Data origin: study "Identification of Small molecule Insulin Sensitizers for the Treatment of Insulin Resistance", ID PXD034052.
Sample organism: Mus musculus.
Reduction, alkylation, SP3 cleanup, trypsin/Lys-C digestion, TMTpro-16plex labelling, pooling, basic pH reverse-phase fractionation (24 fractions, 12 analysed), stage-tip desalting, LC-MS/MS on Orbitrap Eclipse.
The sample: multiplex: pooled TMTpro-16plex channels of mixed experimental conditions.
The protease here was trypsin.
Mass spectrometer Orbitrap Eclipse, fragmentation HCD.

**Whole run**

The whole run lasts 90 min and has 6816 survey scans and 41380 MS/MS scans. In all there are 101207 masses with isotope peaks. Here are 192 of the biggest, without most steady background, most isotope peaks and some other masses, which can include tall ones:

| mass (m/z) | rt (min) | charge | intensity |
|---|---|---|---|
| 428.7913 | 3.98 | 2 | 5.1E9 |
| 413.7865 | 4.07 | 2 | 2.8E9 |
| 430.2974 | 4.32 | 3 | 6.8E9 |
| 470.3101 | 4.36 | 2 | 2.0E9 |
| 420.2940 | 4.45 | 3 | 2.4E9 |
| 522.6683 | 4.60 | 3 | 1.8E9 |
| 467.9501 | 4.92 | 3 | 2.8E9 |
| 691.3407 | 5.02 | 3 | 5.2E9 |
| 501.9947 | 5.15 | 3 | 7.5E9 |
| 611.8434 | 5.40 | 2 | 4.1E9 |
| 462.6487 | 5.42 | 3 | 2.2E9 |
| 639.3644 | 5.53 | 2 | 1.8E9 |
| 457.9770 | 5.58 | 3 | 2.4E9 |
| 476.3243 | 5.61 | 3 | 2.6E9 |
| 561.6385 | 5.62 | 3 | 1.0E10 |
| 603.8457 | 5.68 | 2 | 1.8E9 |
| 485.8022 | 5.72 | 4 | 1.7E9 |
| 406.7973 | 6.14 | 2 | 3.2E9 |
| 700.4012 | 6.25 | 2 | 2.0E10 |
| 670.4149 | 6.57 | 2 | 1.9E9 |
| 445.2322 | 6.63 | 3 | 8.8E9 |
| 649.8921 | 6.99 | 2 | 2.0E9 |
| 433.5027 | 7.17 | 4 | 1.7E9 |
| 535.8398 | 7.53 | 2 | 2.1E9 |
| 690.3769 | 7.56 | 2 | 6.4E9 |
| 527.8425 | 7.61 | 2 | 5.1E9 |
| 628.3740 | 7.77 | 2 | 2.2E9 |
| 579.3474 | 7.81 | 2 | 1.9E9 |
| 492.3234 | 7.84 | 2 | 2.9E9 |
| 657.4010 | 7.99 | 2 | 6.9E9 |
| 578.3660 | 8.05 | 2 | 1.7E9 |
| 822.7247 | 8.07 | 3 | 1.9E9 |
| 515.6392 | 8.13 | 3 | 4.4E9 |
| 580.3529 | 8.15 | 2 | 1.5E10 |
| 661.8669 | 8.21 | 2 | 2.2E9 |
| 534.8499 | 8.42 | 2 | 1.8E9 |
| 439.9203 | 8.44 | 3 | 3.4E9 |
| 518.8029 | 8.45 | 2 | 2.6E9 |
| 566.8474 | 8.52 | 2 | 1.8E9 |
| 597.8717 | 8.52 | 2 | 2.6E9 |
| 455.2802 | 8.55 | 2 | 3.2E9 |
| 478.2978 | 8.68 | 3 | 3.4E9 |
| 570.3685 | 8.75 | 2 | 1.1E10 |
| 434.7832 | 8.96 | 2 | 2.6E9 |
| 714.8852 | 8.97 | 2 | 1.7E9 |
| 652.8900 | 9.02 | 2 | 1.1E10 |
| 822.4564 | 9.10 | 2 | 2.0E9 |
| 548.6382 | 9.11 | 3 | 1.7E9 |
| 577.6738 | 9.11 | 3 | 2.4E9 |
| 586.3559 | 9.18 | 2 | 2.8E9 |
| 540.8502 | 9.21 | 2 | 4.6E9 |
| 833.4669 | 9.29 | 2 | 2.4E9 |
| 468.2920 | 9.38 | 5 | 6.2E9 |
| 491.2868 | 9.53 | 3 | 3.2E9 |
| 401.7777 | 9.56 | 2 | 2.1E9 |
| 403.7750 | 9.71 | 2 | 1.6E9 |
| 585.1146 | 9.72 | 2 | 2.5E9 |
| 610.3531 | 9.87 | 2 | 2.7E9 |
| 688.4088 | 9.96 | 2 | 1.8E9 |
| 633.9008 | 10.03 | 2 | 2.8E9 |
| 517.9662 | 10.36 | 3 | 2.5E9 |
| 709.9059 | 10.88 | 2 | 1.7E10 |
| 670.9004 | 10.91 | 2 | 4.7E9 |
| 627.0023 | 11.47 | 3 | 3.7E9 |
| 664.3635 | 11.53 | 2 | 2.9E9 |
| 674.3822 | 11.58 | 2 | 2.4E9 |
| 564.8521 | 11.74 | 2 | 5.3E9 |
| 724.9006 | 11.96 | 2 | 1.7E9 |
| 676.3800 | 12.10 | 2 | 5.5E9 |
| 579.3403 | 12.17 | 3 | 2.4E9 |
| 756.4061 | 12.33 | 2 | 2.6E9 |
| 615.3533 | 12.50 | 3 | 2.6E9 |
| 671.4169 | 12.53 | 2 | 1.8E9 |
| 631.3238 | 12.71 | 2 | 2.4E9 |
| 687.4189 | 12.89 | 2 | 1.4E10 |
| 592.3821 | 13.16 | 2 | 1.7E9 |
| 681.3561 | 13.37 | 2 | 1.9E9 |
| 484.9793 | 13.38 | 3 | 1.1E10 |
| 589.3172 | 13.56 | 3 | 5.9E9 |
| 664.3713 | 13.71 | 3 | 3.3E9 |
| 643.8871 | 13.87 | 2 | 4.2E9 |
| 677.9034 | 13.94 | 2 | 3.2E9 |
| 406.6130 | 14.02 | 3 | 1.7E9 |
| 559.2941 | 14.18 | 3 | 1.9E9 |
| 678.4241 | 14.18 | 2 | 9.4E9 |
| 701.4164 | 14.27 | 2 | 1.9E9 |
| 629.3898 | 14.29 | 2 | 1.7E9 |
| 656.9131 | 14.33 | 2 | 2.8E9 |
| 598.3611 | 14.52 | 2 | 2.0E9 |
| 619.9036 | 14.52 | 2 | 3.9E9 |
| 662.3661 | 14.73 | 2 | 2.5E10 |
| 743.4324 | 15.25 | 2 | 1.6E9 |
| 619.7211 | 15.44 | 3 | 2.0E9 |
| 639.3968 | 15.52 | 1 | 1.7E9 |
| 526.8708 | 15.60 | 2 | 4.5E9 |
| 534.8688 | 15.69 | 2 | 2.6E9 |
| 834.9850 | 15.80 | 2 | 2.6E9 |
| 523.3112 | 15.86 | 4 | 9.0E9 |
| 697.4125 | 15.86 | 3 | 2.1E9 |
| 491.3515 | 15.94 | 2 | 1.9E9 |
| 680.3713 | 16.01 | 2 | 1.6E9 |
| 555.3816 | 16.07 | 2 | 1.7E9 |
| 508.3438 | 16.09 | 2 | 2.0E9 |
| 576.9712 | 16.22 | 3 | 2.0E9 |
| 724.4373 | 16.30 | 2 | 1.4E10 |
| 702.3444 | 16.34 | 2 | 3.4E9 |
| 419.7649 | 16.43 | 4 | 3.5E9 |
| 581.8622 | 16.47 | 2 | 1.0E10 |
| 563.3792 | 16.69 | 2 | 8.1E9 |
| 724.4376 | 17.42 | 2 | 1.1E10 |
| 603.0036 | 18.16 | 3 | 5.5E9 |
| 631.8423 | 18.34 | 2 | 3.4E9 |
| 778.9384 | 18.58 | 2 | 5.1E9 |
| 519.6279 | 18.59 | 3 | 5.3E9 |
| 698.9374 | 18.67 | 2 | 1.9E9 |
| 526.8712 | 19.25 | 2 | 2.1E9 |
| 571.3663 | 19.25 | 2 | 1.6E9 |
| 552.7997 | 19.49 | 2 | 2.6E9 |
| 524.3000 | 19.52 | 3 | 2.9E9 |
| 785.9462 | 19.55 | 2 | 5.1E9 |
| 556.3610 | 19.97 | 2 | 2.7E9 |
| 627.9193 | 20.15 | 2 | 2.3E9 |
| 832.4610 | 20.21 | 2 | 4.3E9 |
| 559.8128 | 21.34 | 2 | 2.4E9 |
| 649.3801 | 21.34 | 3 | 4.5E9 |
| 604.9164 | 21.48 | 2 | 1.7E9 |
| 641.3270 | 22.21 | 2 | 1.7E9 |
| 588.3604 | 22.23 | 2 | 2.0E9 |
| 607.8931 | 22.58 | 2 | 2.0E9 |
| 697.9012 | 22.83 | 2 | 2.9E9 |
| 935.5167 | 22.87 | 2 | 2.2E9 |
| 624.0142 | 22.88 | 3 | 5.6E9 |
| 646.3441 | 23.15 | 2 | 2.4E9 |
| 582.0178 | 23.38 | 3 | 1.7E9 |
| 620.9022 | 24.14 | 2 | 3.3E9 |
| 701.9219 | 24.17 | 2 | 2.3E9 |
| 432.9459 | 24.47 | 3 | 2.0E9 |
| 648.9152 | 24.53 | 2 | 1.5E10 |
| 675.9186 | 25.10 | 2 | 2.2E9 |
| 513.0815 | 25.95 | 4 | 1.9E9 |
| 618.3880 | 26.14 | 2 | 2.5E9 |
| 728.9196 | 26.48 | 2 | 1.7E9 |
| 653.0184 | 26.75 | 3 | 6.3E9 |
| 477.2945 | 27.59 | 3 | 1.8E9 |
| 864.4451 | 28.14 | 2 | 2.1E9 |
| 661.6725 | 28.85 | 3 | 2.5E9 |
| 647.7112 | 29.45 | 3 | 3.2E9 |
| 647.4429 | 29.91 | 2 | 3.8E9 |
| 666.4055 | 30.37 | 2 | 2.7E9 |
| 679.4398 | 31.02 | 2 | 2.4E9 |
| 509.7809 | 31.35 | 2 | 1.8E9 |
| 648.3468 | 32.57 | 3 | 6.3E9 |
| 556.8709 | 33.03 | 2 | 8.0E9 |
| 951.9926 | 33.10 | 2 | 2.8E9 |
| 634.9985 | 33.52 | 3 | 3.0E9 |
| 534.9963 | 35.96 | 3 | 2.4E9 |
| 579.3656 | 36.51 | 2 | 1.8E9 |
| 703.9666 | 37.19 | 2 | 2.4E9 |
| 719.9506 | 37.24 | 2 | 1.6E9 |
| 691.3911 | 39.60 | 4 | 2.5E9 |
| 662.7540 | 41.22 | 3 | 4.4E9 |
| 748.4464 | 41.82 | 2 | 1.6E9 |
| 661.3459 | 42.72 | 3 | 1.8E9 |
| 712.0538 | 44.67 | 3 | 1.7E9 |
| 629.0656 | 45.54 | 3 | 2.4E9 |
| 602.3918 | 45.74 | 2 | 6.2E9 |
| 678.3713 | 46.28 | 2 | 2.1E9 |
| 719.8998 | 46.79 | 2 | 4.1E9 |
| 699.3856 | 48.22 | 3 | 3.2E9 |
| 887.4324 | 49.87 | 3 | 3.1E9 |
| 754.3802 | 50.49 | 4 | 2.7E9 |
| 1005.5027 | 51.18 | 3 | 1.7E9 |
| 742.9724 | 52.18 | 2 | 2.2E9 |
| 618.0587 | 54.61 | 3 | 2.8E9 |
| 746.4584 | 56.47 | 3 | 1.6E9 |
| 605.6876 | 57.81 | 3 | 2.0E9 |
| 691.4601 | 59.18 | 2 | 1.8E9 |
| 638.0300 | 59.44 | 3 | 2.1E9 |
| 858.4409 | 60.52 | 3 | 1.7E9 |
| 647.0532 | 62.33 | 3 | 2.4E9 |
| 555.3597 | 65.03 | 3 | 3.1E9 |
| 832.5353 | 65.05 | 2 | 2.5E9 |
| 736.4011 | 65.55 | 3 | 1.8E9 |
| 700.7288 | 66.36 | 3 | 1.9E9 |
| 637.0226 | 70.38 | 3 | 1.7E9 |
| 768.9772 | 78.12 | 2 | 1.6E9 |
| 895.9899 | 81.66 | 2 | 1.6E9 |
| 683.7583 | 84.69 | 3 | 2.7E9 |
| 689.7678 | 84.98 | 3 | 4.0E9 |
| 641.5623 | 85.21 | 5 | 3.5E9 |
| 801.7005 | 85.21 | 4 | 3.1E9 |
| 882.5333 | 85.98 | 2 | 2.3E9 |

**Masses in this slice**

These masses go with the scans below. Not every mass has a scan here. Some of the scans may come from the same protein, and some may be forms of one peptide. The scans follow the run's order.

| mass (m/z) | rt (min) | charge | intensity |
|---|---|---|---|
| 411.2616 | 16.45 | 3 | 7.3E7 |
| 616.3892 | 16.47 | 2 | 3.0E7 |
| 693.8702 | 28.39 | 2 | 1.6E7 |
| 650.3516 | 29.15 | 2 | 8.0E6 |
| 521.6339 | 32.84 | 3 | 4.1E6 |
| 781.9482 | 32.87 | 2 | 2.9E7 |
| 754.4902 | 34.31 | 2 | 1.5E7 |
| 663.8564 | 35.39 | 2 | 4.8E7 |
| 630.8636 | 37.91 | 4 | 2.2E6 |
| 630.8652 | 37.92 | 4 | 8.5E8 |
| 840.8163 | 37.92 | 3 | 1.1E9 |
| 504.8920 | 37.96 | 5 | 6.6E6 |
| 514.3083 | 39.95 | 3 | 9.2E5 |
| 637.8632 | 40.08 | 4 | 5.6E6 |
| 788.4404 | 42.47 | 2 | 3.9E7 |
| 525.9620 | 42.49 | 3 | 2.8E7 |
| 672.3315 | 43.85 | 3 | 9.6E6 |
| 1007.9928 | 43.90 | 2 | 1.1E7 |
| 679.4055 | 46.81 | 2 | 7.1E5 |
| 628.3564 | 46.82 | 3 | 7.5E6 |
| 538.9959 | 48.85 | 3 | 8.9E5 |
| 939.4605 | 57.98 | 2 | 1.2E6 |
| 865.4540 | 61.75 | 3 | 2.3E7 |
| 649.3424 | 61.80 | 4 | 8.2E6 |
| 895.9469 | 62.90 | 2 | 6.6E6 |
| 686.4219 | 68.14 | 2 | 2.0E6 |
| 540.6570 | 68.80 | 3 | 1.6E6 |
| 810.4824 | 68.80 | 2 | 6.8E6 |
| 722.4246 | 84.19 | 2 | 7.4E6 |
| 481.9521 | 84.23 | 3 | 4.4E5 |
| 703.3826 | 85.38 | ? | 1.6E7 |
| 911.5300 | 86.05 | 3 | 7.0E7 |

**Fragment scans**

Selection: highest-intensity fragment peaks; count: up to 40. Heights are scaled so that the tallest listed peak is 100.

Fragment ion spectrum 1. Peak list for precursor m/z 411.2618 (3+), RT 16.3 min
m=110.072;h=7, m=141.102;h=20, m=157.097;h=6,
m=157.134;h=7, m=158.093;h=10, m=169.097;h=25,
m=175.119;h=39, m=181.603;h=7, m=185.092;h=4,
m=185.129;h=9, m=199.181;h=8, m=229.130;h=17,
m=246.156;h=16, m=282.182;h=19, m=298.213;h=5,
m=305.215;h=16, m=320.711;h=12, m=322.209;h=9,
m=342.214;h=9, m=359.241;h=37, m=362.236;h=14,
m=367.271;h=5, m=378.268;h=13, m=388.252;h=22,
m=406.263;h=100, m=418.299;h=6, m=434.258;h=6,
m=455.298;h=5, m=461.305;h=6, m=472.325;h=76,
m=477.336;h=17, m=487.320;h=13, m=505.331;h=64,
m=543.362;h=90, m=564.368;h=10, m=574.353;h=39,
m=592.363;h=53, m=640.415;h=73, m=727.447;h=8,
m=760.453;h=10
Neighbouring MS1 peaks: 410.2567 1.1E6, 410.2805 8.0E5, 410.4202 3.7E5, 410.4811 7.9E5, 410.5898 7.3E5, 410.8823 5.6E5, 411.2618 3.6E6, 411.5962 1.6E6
Fragment annotation:
141.102	int. PA-CO
157.097	int. SP-CO
157.134	int. AL-CO
158.093	y1-NH3
169.097	int. PA
175.119	y1
185.092	int. SP
185.129	int. AL
229.130	y2-NH3
246.156	y2
282.182	int. PAL
298.213	int. ALI
305.215	whole tag
320.711	y6++
342.214	y3-NH3
359.241	y3
378.268	a1
406.263	b1
455.298	y4-NH3
472.325	y4
477.336	a2
487.320	b2-H2O
505.331	b2
543.362	y5
564.368	a3
574.353	b3-H2O
592.363	b3
640.415	y6
727.447	y7
760.453	b5
Candidate: [TMTpro]-TVSPALIAR - 0.99
Protein: Cullin-associated NEDD8-dissociated protein 1 (Cand1, Q6ZQ38)

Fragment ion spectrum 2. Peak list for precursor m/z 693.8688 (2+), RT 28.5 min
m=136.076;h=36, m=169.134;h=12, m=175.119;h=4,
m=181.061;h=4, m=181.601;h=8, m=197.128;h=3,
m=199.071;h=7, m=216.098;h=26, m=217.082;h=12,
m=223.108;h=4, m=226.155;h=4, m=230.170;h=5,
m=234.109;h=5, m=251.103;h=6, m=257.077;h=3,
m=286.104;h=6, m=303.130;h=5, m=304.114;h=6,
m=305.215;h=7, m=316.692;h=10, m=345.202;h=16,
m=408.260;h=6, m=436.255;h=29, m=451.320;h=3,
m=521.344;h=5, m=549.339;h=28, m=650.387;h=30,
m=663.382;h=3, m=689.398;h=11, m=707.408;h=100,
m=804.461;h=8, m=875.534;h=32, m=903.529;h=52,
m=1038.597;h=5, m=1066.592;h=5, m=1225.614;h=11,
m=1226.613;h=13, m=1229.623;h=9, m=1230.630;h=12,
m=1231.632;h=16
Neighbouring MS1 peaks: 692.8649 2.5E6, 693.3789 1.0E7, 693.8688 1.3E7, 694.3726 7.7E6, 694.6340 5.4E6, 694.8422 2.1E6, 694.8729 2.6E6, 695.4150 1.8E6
Fragment annotation:
136.076	immonium Y
169.134	int. PV-CO
197.128	int. PV
216.098	y2-H2O
217.082	y2-NH3
223.108	int. YS-CO
234.109	y2
251.103	int. YS
303.130	y3-H2O
304.114	y3-NH3
305.215	whole tag
408.260	a1
436.255	b1
521.344	a2
549.339	b2
650.387	b3
689.398	b4-H2O
707.408	b4
804.461	b5
875.534	a6
903.529	b6
1038.597	a7
1066.592	b7
Candidate: [TMTpro]-MLTGPVYSQS - 0.99
Protein: Cullin-associated NEDD8-dissociated protein 1 (Cand1, Q6ZQ38)

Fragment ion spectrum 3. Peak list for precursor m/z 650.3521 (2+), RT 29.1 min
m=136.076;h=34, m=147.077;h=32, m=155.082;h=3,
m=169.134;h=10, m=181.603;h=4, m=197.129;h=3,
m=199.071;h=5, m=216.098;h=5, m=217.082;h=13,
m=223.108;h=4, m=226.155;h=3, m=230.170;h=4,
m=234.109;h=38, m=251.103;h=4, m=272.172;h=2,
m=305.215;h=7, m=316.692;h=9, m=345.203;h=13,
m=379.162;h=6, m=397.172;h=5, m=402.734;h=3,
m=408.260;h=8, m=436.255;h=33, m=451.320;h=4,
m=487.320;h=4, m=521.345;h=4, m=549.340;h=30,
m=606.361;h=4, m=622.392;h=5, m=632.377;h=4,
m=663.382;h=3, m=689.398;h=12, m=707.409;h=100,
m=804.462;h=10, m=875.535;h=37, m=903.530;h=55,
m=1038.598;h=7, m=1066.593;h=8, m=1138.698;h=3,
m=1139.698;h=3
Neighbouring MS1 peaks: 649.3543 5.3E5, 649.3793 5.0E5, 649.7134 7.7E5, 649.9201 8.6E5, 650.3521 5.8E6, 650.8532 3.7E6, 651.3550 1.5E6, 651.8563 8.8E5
Relative to scan 2, the neutral mass is about 87.03 Da lighter. The peaks in common include scan 2's b1, b2, b4, b5, b6 and b7. Shifted by that mass: scan 2's y2 to 147.077 (y1 here).
Fragment annotation:
136.076	immonium Y
147.077	y1
155.082	int. GP
169.134	int. PV-CO
197.129	int. PV
216.098	y2-H2O
217.082	y2-NH3
223.108	int. YS-CO
234.109	y2
251.103	int. YS
305.215	whole tag
379.162	y3-H2O
397.172	y3
408.260	a1
436.255	b1
521.345	a2
549.340	b2
622.392	a3
632.377	b3-H2O
689.398	b4-H2O
707.409	b4
804.462	b5
875.535	a6
903.530	b6
1038.598	a7
1066.593	b7
Candidate: [TMTpro]-MLTGPVYSQ - 0.99
Protein: Cullin-associated NEDD8-dissociated protein 1 (Cand1, Q6ZQ38)

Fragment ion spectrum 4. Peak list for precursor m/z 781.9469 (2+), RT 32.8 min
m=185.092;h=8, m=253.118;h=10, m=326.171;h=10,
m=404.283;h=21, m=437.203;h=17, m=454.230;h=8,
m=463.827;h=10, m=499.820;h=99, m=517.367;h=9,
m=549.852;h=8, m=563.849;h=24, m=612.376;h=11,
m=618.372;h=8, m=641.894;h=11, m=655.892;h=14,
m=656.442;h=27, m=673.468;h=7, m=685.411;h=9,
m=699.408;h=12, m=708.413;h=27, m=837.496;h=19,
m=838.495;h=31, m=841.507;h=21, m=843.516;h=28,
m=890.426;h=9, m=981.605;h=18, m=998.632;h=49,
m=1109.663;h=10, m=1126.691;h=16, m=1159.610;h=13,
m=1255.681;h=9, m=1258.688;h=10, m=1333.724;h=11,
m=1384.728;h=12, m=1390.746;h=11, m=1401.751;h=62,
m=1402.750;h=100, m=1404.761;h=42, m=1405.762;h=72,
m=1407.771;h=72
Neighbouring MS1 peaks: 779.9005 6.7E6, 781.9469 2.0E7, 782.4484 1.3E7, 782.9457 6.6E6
Fragment annotation:
253.118	y2
326.171	int. PLD
404.283	b1
437.203	y4
454.230	int. PLDQ
499.820	b6++
517.367	b2
563.849	b7++
612.376	b8++
655.892	b9++
656.442	b3-NH3
673.468	b3
699.408	b10++
890.426	y8
981.605	b6-NH3
998.632	b6
1109.663	b7-NH3
1126.691	b7
1159.610	y10
Candidate: [TMTpro]-VIRPLDQPSSF - 0.99
Protein: Cullin-associated NEDD8-dissociated protein 1 (Cand1, Q6ZQ38)

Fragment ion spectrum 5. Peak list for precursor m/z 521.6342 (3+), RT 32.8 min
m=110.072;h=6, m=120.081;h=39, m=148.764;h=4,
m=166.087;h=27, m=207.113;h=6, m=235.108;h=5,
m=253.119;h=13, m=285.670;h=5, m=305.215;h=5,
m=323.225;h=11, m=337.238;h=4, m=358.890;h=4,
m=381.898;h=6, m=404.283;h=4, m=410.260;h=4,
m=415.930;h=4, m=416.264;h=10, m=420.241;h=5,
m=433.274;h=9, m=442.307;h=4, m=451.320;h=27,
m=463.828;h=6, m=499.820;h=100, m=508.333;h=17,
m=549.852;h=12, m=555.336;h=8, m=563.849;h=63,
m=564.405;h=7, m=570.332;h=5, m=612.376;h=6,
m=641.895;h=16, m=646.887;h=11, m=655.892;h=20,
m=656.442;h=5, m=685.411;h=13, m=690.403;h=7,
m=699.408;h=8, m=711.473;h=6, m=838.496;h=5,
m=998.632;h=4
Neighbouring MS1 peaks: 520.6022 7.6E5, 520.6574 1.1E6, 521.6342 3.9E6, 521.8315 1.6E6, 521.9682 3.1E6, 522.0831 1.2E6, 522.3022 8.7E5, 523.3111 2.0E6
The same neutral mass as scan 4, at another charge and at about the same time. Recurring here: that scan's b1, b6, b6++, b7++, b8++, b9++, b10++ and y2.
Fragment annotation:
120.081	immonium F
166.087	y1
235.108	y2-H2O
253.119	y2
305.215	whole tag
337.238	b3++
404.283	b1
442.307	b5++
499.820	b6++
555.336	b7-NH3++
563.849	b7++
612.376	b8++
646.887	b9-H2O++
655.892	b9++
656.442	b3-NH3
690.403	b10-H2O++
699.408	b10++
998.632	b6
Candidate: [TMTpro]-VIRPLDQPSSF - 0.99
Protein: Cullin-associated NEDD8-dissociated protein 1 (Cand1, Q6ZQ38)

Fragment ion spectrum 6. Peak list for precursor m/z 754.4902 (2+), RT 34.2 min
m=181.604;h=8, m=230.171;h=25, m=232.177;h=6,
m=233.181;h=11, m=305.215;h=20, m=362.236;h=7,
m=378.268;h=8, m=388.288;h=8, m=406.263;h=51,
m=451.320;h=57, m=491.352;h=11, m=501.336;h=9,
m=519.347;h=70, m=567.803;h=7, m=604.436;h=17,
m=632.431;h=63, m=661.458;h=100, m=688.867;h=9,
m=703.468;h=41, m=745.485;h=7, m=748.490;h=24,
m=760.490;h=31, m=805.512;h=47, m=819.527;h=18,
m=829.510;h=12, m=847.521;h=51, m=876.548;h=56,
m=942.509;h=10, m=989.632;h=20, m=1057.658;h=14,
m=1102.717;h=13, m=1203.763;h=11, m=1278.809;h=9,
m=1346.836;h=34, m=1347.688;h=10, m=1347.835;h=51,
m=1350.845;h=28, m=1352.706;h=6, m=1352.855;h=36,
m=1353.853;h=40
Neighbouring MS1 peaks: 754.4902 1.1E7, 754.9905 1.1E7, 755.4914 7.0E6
Fragment annotation:
305.215	whole tag
378.268	a1
406.263	b1
451.320	y1
491.352	a2
501.336	b2-H2O
519.347	b2
604.436	a3
632.431	b3
661.458	y3
703.468	b4
745.485	precursor-H2O++
748.490	y4
760.490	b5
805.512	y5
819.527	a6
829.510	b6-H2O
847.521	b6
876.548	y6
989.632	y7
1057.658	b8
1102.717	y8
Candidate: [TMTpro]-TLIAGSPLK[TMTpro] - 0.99
Protein: Cullin-associated NEDD8-dissociated protein 1 (Cand1, Q6ZQ38)

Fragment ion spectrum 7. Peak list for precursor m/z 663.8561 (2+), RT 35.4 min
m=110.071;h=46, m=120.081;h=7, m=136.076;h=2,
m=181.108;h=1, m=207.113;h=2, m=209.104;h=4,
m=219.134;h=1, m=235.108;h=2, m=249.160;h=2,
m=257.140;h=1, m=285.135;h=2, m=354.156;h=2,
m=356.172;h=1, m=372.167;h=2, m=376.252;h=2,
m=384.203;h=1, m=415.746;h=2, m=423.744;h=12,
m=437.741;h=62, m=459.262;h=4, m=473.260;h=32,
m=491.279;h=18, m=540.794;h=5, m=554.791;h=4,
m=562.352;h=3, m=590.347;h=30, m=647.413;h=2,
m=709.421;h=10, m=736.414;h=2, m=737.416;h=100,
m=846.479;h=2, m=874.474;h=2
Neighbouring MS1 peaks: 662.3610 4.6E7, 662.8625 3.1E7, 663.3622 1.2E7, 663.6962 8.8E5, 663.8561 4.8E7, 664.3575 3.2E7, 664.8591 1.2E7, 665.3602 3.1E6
Fragment annotation:
110.071	immonium H
120.081	immonium F
136.076	immonium Y
181.108	int. HA-CO
207.113	int. AY-CO
209.104	int. HA
219.134	y2
235.108	int. AY
257.140	int. FH-CO
285.135	int. FH
356.172	int. FHA
372.167	int. HAY
376.252	b1
384.203	int. VFH
437.741	b5++
473.260	b6++
491.279	b2
554.791	b7++
562.352	a3
590.347	b3
709.421	a4
737.416	b4
846.479	a5
874.474	b5
Candidate: [TMTpro]-ADVFHAYLS - 0.99
Protein: Cullin-associated NEDD8-dissociated protein 1 (Cand1, Q6ZQ38)

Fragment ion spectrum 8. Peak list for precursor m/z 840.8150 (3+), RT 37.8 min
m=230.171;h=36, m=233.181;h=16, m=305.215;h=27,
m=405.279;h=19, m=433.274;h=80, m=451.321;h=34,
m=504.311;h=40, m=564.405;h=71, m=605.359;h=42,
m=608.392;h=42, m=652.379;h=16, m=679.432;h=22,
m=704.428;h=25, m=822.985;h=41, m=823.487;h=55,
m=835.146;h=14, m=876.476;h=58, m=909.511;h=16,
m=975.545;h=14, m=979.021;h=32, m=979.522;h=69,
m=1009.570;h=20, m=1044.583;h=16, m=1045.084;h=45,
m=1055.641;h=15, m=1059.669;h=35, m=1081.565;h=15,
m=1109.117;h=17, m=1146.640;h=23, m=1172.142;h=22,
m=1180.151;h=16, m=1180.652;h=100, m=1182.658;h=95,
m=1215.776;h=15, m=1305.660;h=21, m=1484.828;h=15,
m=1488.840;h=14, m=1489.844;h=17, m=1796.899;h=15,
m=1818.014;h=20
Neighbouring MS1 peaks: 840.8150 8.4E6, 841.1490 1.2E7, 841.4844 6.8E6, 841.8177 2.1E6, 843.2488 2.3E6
Fragment annotation:
305.215	whole tag
405.279	a1
433.274	b1
451.321	y1
504.311	b2
564.405	y2
605.359	b3
608.392	y8++
679.432	y3
704.428	b4
822.985	y12++
823.487	y12++ isotope
835.146	precursor-NH3+++
876.476	b6
975.545	b7
979.021	b16++
979.522	b16++ isotope
1044.583	y17++
1059.669	y7
1215.776	y8
1305.660	b10
Candidate: [TMTpro]-QATVGDVNTDRPGLLDLK[TMTpro] - 0.99
Protein: Acyl-CoA-binding protein (Dbi, P31786)

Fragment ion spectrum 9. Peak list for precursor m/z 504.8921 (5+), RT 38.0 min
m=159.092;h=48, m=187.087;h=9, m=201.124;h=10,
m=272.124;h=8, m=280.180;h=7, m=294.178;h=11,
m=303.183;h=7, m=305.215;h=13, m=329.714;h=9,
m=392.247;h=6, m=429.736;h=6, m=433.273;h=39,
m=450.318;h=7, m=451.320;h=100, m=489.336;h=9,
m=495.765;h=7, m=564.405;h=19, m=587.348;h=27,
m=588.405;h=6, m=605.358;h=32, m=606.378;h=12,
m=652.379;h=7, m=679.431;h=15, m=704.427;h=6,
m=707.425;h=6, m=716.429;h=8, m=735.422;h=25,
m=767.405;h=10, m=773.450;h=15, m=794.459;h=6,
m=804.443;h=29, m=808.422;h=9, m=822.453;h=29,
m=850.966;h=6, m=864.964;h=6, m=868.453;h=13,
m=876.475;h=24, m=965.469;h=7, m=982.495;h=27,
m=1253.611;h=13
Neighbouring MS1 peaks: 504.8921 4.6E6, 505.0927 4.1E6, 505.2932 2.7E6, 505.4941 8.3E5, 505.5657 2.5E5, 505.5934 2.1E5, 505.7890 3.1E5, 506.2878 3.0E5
The same neutral mass as scan 8, in a different charge state and at about the same time. Recurring here: that scan's b1, b3, b4, b6, y1, y2 and y3.
Fragment annotation:
201.124	int. TV
272.124	int. VGD
305.215	whole tag
433.273	b1
451.320	y1
564.405	y2
587.348	b3-H2O
605.358	b3
679.431	y3
704.427	b4
707.425	y10-H2O++
716.429	y10++
773.450	y11++
808.422	b13++
864.964	b14++
876.475	b6
Candidate: [TMTpro]-QATVGDVNTDRPGLLDLK[TMTpro] - 0.99
Protein: Acyl-CoA-binding protein (Dbi, P31786)

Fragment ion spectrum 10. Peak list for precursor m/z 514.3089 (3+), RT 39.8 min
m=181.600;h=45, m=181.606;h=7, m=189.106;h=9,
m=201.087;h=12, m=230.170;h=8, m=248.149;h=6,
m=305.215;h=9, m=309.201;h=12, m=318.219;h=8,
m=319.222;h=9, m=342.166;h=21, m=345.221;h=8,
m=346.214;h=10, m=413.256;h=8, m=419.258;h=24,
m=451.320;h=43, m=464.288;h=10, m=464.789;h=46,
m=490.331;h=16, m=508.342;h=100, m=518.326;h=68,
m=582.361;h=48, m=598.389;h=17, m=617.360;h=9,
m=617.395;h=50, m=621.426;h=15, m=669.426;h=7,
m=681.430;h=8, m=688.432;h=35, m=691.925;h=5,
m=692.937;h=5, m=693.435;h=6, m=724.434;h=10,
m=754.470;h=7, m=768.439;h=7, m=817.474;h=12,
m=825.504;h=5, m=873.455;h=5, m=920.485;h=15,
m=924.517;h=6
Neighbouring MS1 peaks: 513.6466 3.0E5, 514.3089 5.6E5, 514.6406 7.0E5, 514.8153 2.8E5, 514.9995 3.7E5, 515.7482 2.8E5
Fragment annotation:
201.087	int. AE
305.215	whole tag
419.258	b1
451.320	y1
490.331	a2
508.342	y2
518.326	b2
617.395	b3
621.426	y3
688.432	b4
724.434	y4
817.474	b5
920.485	b6
924.517	y6
Candidate: [TMTpro]-NVVAECLGK[TMTpro] - 0.90
Protein: Cullin-associated NEDD8-dissociated protein 1 (Cand1, Q6ZQ38)

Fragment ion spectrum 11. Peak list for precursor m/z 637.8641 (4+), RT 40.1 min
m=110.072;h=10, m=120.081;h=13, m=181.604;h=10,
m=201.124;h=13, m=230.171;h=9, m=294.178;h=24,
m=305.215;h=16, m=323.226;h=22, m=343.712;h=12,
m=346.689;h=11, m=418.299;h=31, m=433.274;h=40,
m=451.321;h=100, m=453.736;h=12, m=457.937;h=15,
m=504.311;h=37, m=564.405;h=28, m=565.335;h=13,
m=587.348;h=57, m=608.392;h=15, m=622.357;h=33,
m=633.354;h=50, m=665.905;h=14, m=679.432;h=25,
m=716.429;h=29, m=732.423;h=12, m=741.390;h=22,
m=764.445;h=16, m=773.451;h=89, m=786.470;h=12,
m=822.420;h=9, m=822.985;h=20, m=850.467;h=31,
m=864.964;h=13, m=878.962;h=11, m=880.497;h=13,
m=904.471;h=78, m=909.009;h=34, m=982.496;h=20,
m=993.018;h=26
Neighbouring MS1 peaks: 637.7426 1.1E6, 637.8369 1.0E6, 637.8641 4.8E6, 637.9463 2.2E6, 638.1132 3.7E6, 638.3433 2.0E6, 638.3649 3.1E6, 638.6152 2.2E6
Against scan 9, the neutral mass is about 28.00 Da heavier. The peaks in common include that scan's b1, y1, y2, y3, y10++ and y11++. Shifted by that mass, divided by the ion's charge: that scan's b3 to 633.354, b4 to 732.423, b6 to 904.471, b13++ to 822.420, b14++ to 878.962.
Fragment annotation:
305.215	whole tag
433.274	b1
451.321	y1
504.311	b2
564.405	y2
608.392	y8++
633.354	b3
665.905	y9++
679.432	y3
716.429	y10++
732.423	b4
764.445	y11-H2O++
773.451	y11++
822.420	b13++
822.985	y12++
878.962	b14++
880.497	y13++
904.471	b6
909.009	y14++
993.018	b16++
Candidate: [TMTpro]-QAT[Formyl]VGDVNTDRPGLLDLK[TMTpro] - 0.90
Protein: Acyl-CoA-binding protein (Dbi, P31786)

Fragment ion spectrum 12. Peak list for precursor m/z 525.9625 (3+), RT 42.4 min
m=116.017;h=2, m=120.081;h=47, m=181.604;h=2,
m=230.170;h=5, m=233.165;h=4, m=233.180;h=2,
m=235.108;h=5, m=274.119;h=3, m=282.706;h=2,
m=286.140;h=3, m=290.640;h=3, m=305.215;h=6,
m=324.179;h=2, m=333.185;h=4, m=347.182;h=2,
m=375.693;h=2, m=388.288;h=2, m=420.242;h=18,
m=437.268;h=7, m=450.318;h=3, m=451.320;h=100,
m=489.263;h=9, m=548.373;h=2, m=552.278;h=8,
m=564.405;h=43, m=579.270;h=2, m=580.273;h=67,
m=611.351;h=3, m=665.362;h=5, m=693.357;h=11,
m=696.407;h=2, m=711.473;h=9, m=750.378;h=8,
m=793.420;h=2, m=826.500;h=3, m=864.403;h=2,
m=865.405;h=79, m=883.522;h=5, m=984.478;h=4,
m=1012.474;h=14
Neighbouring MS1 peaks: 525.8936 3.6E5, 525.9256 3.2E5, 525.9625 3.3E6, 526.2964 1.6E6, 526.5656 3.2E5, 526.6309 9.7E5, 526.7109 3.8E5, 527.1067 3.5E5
Fragment annotation:
120.081	immonium F
282.706	y2++
286.140	int. IGD
305.215	whole tag
420.242	b1
451.320	y1
552.278	a2
564.405	y2
580.273	b2
665.362	a3
693.357	b3
711.473	y3
750.378	b4
826.500	y4
865.405	b5
883.522	y5
984.478	a6
1012.474	b6
Candidate: [TMTpro]-N[Deamidated]C[Carbamidomethyl]IGDFLK[TMTpro] - 0.99
Protein: Cullin-associated NEDD8-dissociated protein 1 (Cand1, Q6ZQ38)

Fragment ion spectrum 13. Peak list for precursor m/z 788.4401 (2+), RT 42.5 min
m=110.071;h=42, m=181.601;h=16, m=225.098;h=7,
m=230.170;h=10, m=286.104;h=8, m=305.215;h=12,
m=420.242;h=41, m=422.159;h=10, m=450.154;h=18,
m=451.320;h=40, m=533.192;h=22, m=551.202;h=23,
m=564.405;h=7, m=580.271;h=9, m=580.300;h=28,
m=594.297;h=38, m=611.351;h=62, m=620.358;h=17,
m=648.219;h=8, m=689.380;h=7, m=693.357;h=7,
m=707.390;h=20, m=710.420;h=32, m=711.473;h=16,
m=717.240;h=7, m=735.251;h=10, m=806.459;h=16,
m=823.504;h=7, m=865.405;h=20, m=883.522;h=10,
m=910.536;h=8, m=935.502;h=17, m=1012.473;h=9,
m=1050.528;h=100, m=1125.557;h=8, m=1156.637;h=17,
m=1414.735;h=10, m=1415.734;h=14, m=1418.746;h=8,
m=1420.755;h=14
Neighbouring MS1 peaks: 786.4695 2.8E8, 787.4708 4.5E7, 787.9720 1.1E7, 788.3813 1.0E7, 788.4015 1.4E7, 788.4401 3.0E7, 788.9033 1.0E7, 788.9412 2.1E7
Same neutral mass as scan 12, at another charge and at about the same time. Shared peaks include scan 12's b2, b3, b5, b6, y1, y2, y3 and y5.
Fragment annotation:
305.215	whole tag
420.242	b1
451.320	y1
564.405	y2
580.271	b2
693.357	b3
711.473	y3
865.405	b5
883.522	y5
1012.473	b6
1125.557	b7
1156.637	y7
Candidate: [TMTpro]-N[Deamidated]C[Carbamidomethyl]IGDFLK[TMTpro] - 0.99
Protein: Cullin-associated NEDD8-dissociated protein 1 (Cand1, Q6ZQ38)

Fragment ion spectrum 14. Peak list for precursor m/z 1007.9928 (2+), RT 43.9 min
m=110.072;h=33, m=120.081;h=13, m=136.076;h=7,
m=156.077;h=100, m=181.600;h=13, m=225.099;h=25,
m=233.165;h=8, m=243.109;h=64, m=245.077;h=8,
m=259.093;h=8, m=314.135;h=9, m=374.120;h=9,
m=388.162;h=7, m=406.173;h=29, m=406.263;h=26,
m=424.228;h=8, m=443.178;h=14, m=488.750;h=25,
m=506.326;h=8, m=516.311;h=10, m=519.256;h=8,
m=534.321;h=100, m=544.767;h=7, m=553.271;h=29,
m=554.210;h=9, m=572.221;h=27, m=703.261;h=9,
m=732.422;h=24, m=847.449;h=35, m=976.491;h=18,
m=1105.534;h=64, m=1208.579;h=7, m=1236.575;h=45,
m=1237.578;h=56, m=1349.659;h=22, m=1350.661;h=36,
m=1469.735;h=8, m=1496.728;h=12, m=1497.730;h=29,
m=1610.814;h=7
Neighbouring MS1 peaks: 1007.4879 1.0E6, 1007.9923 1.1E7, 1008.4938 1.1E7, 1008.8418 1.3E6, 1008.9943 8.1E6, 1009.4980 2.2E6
Fragment annotation:
110.072	immonium H
120.081	immonium F
136.076	immonium Y
156.077	y1
225.099	y2-H2O
243.109	y2
245.077	int. DE
259.093	int. EE
314.135	int. PTD
374.120	int. DEE
388.162	y3-H2O
406.173	y3
406.263	b1
443.178	int. PTDE
506.326	a2
516.311	b2-H2O
519.256	y4
534.321	b2
572.221	int. PTDEE
703.261	int. PTDEEM
732.422	b4
847.449	b5
976.491	b6
1105.534	b7
1208.579	a8
1236.575	b8
1237.578	b8 isotope
1349.659	b9
1350.661	b9 isotope
1496.728	b10
Candidate: [TMTpro]-TQPTDEEMLFIYSH - 0.99
Protein: Acyl-CoA-binding protein (Dbi, P31786)

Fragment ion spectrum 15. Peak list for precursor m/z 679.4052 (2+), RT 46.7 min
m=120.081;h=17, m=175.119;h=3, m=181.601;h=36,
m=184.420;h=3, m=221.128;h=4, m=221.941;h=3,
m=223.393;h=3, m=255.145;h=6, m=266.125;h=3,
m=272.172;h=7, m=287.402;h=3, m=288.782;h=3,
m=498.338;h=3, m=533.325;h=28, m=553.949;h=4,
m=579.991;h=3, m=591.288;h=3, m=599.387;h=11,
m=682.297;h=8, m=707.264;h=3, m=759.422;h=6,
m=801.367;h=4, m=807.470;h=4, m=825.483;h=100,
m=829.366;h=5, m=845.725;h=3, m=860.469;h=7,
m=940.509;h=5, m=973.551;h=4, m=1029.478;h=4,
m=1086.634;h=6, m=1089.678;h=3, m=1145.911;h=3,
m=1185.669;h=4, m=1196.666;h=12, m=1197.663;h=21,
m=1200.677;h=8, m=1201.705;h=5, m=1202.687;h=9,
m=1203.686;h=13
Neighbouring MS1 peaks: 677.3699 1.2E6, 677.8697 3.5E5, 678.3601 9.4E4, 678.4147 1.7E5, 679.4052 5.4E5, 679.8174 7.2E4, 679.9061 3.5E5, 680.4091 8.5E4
Fragment annotation:
175.119	y1
255.145	y2-NH3
272.172	y2
498.338	y4
533.325	b2
599.387	y5
759.422	b4
807.470	y7-H2O
825.483	y7
860.469	b5
940.509	y8
973.551	b6
1086.634	b7
Candidate: [TMTpro]-IDPETLLPR - 0.99
Protein: Cullin-associated NEDD8-dissociated protein 1 (Cand1, Q6ZQ38)

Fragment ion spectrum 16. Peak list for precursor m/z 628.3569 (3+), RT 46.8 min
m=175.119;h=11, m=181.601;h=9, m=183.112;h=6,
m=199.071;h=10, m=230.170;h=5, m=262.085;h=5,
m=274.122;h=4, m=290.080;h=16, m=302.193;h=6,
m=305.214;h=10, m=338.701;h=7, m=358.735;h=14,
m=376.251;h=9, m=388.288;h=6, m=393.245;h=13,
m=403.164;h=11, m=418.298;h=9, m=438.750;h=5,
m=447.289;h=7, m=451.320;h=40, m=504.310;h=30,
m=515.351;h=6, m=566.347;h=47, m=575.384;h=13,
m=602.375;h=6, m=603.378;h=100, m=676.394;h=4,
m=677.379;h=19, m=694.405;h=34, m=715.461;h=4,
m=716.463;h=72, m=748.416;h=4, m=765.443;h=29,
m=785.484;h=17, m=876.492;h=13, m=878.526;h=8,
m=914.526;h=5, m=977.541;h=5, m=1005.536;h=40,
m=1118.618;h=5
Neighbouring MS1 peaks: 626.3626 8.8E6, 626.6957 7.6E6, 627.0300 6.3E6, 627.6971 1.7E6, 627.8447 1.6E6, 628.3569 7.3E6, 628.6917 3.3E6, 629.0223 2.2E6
Fragment annotation:
262.085	int. C[Carbamidomethyl]E-CO
274.122	int. LC[Carbamidomethyl]
290.080	int. C[Carbamidomethyl]E
305.214	whole tag
338.701	y3-H2O++
376.251	b1
403.164	int. LC[Carbamidomethyl]E
447.289	b2
451.320	y1
504.310	b3
566.347	y2
575.384	a4
603.378	b4
676.394	y3-H2O
677.379	y3-NH3
694.405	y3
716.463	b5
748.416	y4-NH3
765.443	y4
876.492	b6
878.526	y5
977.541	a7
1005.536	b7
1118.618	b8
Candidate: [TMTpro]-AAGVLC[Carbamidomethyl]ELAQDK[TMTpro] - 0.99
Protein: Catenin beta-1 (Ctnnb1, Q02248) (or a close relative)

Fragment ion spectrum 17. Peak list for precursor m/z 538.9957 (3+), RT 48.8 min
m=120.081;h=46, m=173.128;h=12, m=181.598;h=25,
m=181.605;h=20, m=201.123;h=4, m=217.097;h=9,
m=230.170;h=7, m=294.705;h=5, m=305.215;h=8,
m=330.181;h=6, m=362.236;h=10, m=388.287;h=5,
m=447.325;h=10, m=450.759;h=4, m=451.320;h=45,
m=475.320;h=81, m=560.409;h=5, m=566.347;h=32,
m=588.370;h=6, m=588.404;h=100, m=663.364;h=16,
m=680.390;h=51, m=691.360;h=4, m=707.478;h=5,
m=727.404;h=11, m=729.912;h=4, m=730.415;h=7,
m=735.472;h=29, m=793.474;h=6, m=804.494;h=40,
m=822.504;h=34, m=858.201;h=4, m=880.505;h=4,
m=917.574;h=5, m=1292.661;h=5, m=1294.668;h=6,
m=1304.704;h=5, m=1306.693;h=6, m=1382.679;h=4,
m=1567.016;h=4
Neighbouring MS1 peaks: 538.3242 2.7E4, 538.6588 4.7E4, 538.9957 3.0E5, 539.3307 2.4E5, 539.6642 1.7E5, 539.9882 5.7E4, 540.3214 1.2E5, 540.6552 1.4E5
Fragment annotation:
120.081	immonium F
173.128	int. SL-CO
201.123	int. SL
305.215	whole tag
362.236	b1
447.325	a2
451.320	y1
475.320	b2
560.409	a3
566.347	y2
588.404	b3
663.364	y3-NH3
680.390	y3
707.478	a4
735.472	b4
793.474	y4
804.494	b5-H2O
822.504	b5
880.505	y5
917.574	b6-H2O
Candidate: [TMTpro]-GIIFSLNDK[TMTpro] - 0.99
Protein: Cullin-associated NEDD8-dissociated protein 1 (Cand1, Q6ZQ38)

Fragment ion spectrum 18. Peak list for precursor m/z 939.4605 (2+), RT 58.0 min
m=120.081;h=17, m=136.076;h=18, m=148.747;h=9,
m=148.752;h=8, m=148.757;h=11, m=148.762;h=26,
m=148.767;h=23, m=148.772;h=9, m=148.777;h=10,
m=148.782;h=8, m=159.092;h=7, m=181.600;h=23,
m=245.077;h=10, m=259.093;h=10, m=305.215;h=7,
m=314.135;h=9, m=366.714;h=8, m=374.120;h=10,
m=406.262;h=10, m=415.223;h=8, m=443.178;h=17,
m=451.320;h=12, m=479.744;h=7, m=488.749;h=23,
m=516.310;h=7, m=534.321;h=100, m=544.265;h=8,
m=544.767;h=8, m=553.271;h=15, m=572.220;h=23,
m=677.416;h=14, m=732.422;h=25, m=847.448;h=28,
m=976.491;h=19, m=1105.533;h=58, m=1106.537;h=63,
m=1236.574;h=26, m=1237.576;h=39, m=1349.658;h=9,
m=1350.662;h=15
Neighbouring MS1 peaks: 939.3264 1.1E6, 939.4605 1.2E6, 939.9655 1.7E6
Relative to scan 14, this peptide measures about 137.06 Da lighter. Shared peaks include that scan's b1, b2, b4, b5, b6, b7, b8 and b9.
Fragment annotation:
120.081	immonium F
136.076	immonium Y
245.077	int. DE
259.093	int. EE
305.215	whole tag
314.135	int. PTD
374.120	int. DEE
406.262	b1
443.178	int. PTDE
516.310	b2-H2O
534.321	b2
572.220	int. PTDEE
732.422	b4
847.448	b5
976.491	b6
1105.533	b7
1106.537	b7 isotope
1236.574	b8
1237.576	b8 isotope
1349.658	b9
1350.662	b9 isotope
Candidate: [TMTpro]-TQPTDEEMLFIYS - 0.99
Protein: Acyl-CoA-binding protein (Dbi, P31786)

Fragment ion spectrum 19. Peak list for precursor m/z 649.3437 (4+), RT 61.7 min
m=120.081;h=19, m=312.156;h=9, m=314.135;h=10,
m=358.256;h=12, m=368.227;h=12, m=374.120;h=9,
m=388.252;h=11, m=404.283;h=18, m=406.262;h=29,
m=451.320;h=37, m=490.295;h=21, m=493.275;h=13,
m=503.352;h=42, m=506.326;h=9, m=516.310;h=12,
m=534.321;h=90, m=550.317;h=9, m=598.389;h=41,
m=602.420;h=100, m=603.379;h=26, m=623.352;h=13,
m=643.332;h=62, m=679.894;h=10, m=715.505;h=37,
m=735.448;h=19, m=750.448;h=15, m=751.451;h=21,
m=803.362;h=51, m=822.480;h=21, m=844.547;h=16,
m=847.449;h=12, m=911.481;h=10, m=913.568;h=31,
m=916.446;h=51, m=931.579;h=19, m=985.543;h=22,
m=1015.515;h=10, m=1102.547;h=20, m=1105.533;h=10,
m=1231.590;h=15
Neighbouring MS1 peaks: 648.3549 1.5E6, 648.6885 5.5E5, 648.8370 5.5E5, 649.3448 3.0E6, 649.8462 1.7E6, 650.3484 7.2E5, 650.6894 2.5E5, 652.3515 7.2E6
Relative to scan 14, the neutral mass is about 579.37 Da heavier. Shared peaks include that scan's b1, b2, b5 and b7. Shifted by that mass: that scan's y1 to 735.448 (y3 here), y2 to 822.480 (y4 here), y3 to 985.543 (y5 here).
Fragment annotation:
120.081	immonium F
314.135	int. PTD
368.227	y3++
374.120	int. DEE
406.262	b1
451.320	y1
493.275	y5++
506.326	a2
516.310	b2-H2O
534.321	b2
598.389	y2
603.379	a3
623.352	y7++
679.894	y8++
735.448	y3
822.480	y4
847.449	b5
985.543	y5
1105.533	b7
Candidate: [TMTpro]-TQPTDEEMLFIYSHFK[TMTpro] - 0.99
Protein: Acyl-CoA-binding protein (Dbi, P31786)
Probable co-eluting peptide: [TMTpro]-VVVIESVLC[Carbamidomethyl]PSHFR [z=3] - b2 503.352, b3 602.420, y5 643.332, b4 715.505, y6 803.362, b5 844.547, y7 916.446, b6 931.579, y8 1015.515, y9 1102.547, y10 1231.590

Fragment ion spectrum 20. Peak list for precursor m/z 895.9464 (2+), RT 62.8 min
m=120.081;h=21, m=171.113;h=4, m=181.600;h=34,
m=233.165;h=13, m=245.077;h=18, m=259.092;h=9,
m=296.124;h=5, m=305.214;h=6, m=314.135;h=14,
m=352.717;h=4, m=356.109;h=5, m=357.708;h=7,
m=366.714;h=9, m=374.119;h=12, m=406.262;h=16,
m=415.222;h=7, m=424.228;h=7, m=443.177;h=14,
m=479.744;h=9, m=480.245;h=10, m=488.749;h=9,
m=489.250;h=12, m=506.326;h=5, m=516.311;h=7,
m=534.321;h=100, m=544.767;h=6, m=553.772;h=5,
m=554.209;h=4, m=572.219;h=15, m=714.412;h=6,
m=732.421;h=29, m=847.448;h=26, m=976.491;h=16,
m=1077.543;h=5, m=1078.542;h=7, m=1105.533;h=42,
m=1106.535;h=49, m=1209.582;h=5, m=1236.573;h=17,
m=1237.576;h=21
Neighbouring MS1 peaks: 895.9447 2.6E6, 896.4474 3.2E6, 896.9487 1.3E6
Compared with scan 18, this peptide measures about 87.03 Da lighter. Shared peaks include that scan's b1, b2, b4, b5, b6, b7 and b8.
Fragment annotation:
120.081	immonium F
245.077	int. DE
259.092	int. EE
296.124	int. PTD-H2O
305.214	whole tag
314.135	int. PTD
356.109	int. DEE-H2O
374.119	int. DEE
406.262	b1
443.177	int. PTDE
506.326	a2
516.311	b2-H2O
534.321	b2
572.219	int. PTDEE
714.412	b4-H2O
732.421	b4
847.448	b5
976.491	b6
1077.543	a7
1105.533	b7
1106.535	b7 isotope
1236.573	b8
1237.576	b8 isotope
Candidate: [TMTpro]-TQPTDEEMLFIY - 0.99
Protein: Acyl-CoA-binding protein (Dbi, P31786)

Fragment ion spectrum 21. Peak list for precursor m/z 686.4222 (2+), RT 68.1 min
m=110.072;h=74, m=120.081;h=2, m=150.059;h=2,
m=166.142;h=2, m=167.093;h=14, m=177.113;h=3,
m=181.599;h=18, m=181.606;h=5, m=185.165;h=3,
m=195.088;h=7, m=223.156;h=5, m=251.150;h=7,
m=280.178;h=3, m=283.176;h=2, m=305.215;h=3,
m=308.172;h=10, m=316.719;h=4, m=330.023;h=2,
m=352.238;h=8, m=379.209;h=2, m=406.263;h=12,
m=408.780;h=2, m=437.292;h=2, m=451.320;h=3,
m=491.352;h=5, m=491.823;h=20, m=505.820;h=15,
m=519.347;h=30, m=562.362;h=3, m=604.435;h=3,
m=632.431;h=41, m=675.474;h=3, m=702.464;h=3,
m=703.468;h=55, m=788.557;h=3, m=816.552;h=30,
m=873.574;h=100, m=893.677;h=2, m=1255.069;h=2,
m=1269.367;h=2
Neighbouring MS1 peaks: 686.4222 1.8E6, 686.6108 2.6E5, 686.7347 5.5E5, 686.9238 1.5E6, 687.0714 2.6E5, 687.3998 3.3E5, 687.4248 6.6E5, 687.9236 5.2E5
Fragment annotation:
110.072	immonium H
150.059	y1
167.093	int. GH-CO
195.088	int. GH
223.156	int. HL-CO
251.150	int. HL
305.215	whole tag
308.172	int. LGH
379.209	int. ALGH
406.263	b1
491.352	a2
505.820	b7++
519.347	b2
562.362	b8++
604.435	a3
632.431	b3
675.474	a4
703.468	b4
788.557	a5
816.552	b5
873.574	b6
Candidate: [TMTpro]-TIIALGHLVM - 0.99
Protein: Cullin-associated NEDD8-dissociated protein 1 (Cand1, Q6ZQ38)

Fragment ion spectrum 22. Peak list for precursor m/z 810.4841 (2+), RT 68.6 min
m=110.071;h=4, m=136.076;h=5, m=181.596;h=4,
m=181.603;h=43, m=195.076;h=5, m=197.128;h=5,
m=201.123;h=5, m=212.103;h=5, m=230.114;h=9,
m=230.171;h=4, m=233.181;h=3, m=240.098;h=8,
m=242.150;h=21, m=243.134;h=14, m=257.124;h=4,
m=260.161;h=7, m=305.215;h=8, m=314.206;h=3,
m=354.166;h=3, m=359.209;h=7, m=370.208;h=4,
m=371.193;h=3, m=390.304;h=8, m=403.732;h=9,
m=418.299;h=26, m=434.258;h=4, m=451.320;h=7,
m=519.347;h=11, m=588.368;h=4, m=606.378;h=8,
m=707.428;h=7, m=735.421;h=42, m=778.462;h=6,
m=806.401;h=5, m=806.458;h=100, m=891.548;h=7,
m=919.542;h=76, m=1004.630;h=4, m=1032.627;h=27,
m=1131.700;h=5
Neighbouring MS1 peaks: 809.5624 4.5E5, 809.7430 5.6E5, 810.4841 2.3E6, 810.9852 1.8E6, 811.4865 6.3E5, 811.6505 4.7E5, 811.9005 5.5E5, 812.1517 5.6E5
Fragment annotation:
201.123	int. VT
212.103	int. TQ-H2O
230.114	int. TQ
242.150	y2-H2O
243.134	y2-NH3
257.124	int. QQ
260.161	y2
305.215	whole tag
314.206	int. LVT
370.208	y3-H2O
371.193	y3-NH3
390.304	a1
418.299	b1
519.347	b2
588.368	b3-H2O
606.378	b3
707.428	a4
735.421	b4
778.462	a5
806.458	b5
891.548	a6
919.542	b6
1004.630	a7
1032.627	b7
1131.700	b8
Candidate: [TMTpro]-ITSEALLVTQQL - 0.99
Protein: Cullin-associated NEDD8-dissociated protein 1 (Cand1, Q6ZQ38)

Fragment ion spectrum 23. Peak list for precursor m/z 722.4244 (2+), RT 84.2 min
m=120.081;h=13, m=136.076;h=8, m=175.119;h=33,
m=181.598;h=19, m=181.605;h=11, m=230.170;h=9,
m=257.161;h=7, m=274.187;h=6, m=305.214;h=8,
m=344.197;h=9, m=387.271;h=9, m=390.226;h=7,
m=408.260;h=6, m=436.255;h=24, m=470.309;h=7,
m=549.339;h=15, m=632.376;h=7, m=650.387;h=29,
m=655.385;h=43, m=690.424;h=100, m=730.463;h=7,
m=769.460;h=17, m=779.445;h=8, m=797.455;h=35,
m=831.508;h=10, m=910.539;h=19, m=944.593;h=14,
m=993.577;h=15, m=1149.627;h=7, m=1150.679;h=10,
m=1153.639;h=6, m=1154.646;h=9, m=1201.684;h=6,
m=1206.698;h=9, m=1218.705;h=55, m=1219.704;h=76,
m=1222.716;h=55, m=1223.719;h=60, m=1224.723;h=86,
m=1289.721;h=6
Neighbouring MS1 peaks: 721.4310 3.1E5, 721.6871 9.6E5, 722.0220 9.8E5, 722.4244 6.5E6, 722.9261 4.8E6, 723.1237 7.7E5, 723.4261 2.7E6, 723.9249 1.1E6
Fragment annotation:
120.081	immonium F
175.119	y1
257.161	y2-NH3
274.187	y2
305.214	whole tag
387.271	y3
408.260	a1
436.255	b1
470.309	y4-CH4SO
549.339	b2
632.376	b3-H2O
650.387	b3
690.424	precursor-CH4SO++
730.463	y6-CH4SO
769.460	a4
779.445	b4-H2O
797.455	b4
831.508	y7-CH4SO
910.539	b5
944.593	y8-CH4SO
993.577	b6-CH4SO
Candidate: [TMTpro]-MLTFLM[Oxidation]LVR - 0.99
Protein: Cullin-associated NEDD8-dissociated protein 1 (Cand1, Q6ZQ38)

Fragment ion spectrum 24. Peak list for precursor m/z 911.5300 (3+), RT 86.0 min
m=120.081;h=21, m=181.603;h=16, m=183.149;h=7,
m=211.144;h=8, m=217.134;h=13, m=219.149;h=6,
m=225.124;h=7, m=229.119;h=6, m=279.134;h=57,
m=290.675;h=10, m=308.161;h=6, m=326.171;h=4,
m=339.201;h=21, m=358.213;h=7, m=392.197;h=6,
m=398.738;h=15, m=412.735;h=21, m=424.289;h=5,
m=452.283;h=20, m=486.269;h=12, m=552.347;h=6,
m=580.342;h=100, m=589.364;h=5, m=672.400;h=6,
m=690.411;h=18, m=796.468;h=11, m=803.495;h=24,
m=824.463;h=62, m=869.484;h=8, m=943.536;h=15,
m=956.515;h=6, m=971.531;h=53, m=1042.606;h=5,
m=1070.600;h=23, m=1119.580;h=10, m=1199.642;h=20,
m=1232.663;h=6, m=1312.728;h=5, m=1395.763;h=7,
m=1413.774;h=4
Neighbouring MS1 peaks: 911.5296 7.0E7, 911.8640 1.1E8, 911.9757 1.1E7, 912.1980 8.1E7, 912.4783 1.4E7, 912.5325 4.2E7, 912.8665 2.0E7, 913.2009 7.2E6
Fragment annotation:
120.081	immonium F
589.364	b3
672.400	b4-H2O
690.411	b4
803.495	b5
869.484	y7
956.515	y8
1119.580	y9
1232.663	y10
Candidate: [TMTpro]-GLNTIPLFVQLLYSPIENIQR - 0.90
Protein: Catenin beta-1 (Ctnnb1, Q02248)

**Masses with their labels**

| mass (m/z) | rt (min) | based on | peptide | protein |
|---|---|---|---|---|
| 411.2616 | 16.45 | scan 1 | [TMTpro]-TVSPALIAR | Cand1 |
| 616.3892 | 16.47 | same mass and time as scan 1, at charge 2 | [TMTpro]-TVSPALIAR | Cand1 |
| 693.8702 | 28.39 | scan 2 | [TMTpro]-MLTGPVYSQS | Cand1 |
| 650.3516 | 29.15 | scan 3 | [TMTpro]-MLTGPVYSQ | Cand1 |
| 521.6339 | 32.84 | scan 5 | [TMTpro]-VIRPLDQPSSF | Cand1 |
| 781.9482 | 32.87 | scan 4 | [TMTpro]-VIRPLDQPSSF | Cand1 |
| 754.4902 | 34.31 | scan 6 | [TMTpro]-TLIAGSPLK[TMTpro] | Cand1 |
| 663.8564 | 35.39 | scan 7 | [TMTpro]-ADVFHAYLS | Cand1 |
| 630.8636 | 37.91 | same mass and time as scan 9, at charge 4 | [TMTpro]-QATVGDVNTDRPGLLDLK[TMTpro] | Dbi |
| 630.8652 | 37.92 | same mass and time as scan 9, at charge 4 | [TMTpro]-QATVGDVNTDRPGLLDLK[TMTpro] | Dbi |
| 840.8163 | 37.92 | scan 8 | [TMTpro]-QATVGDVNTDRPGLLDLK[TMTpro] | Dbi |
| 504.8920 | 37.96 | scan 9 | [TMTpro]-QATVGDVNTDRPGLLDLK[TMTpro] | Dbi |
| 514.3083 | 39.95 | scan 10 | [TMTpro]-NVVAECLGK[TMTpro] | Cand1 |
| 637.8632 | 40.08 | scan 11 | [TMTpro]-QAT[Formyl]VGDVNTDRPGLLDLK[TMTpro] | Dbi |
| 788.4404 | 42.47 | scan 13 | [TMTpro]-N[Deamidated]C[Carbamidomethyl]IGDFLK[TMTpro] | Cand1 |
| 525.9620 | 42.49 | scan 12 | [TMTpro]-N[Deamidated]C[Carbamidomethyl]IGDFLK[TMTpro] | Cand1 |
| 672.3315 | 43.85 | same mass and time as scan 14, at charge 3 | [TMTpro]-TQPTDEEMLFIYSH | Dbi |
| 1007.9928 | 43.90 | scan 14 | [TMTpro]-TQPTDEEMLFIYSH | Dbi |
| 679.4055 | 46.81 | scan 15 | [TMTpro]-IDPETLLPR | Cand1 |
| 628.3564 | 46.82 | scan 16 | [TMTpro]-AAGVLC[Carbamidomethyl]ELAQDK[TMTpro] | Ctnnb1 (or a close relative) |
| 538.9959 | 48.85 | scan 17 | [TMTpro]-GIIFSLNDK[TMTpro] | Cand1 |
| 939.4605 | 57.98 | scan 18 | [TMTpro]-TQPTDEEMLFIYS | Dbi |
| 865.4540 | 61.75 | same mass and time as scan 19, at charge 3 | [TMTpro]-TQPTDEEMLFIYSHFK[TMTpro] | Dbi |
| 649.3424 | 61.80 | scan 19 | [TMTpro]-TQPTDEEMLFIYSHFK[TMTpro] | Dbi |
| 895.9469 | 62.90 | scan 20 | [TMTpro]-TQPTDEEMLFIY | Dbi |
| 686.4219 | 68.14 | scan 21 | [TMTpro]-TIIALGHLVM | Cand1 |
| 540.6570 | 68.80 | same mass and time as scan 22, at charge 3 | [TMTpro]-ITSEALLVTQQL | Cand1 |
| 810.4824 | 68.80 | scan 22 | [TMTpro]-ITSEALLVTQQL | Cand1 |
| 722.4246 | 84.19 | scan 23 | [TMTpro]-MLTFLM[Oxidation]LVR | Cand1 |
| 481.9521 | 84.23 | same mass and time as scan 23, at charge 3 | [TMTpro]-MLTFLM[Oxidation]LVR | Cand1 |
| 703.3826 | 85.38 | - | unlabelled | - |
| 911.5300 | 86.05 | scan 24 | [TMTpro]-GLNTIPLFVQLLYSPIENIQR | Ctnnb1 |

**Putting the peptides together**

- Scans 1, 2, 3, 4, 5, 6, 7, 10, 12, 13, 15, 17, 21, 22 and 23: 13 peptides of Cullin-associated NEDD8-dissociated protein 1 (Cand1, Q6ZQ38). These scans cover residues 195-204, 374-382, 392-400, 479-487, 535-546, 549-559, 633-641, 778-787, 949-957, 961-969, 1006-1013 and 1121-1129 of its 1230 residues.
- Scans 8, 9, 11, 14, 18, 19 and 20: 5 peptides of Acyl-CoA-binding protein (Dbi, P31786). These scans cover residues 18-51 of its 87 residues.
- Scans 16 and 24: 2 peptides of Catenin beta-1 (Ctnnb1, Q02248). These scans cover residues 592-612 and 614-625 of its 781 residues. 1 of the peptides could also come from a close relative.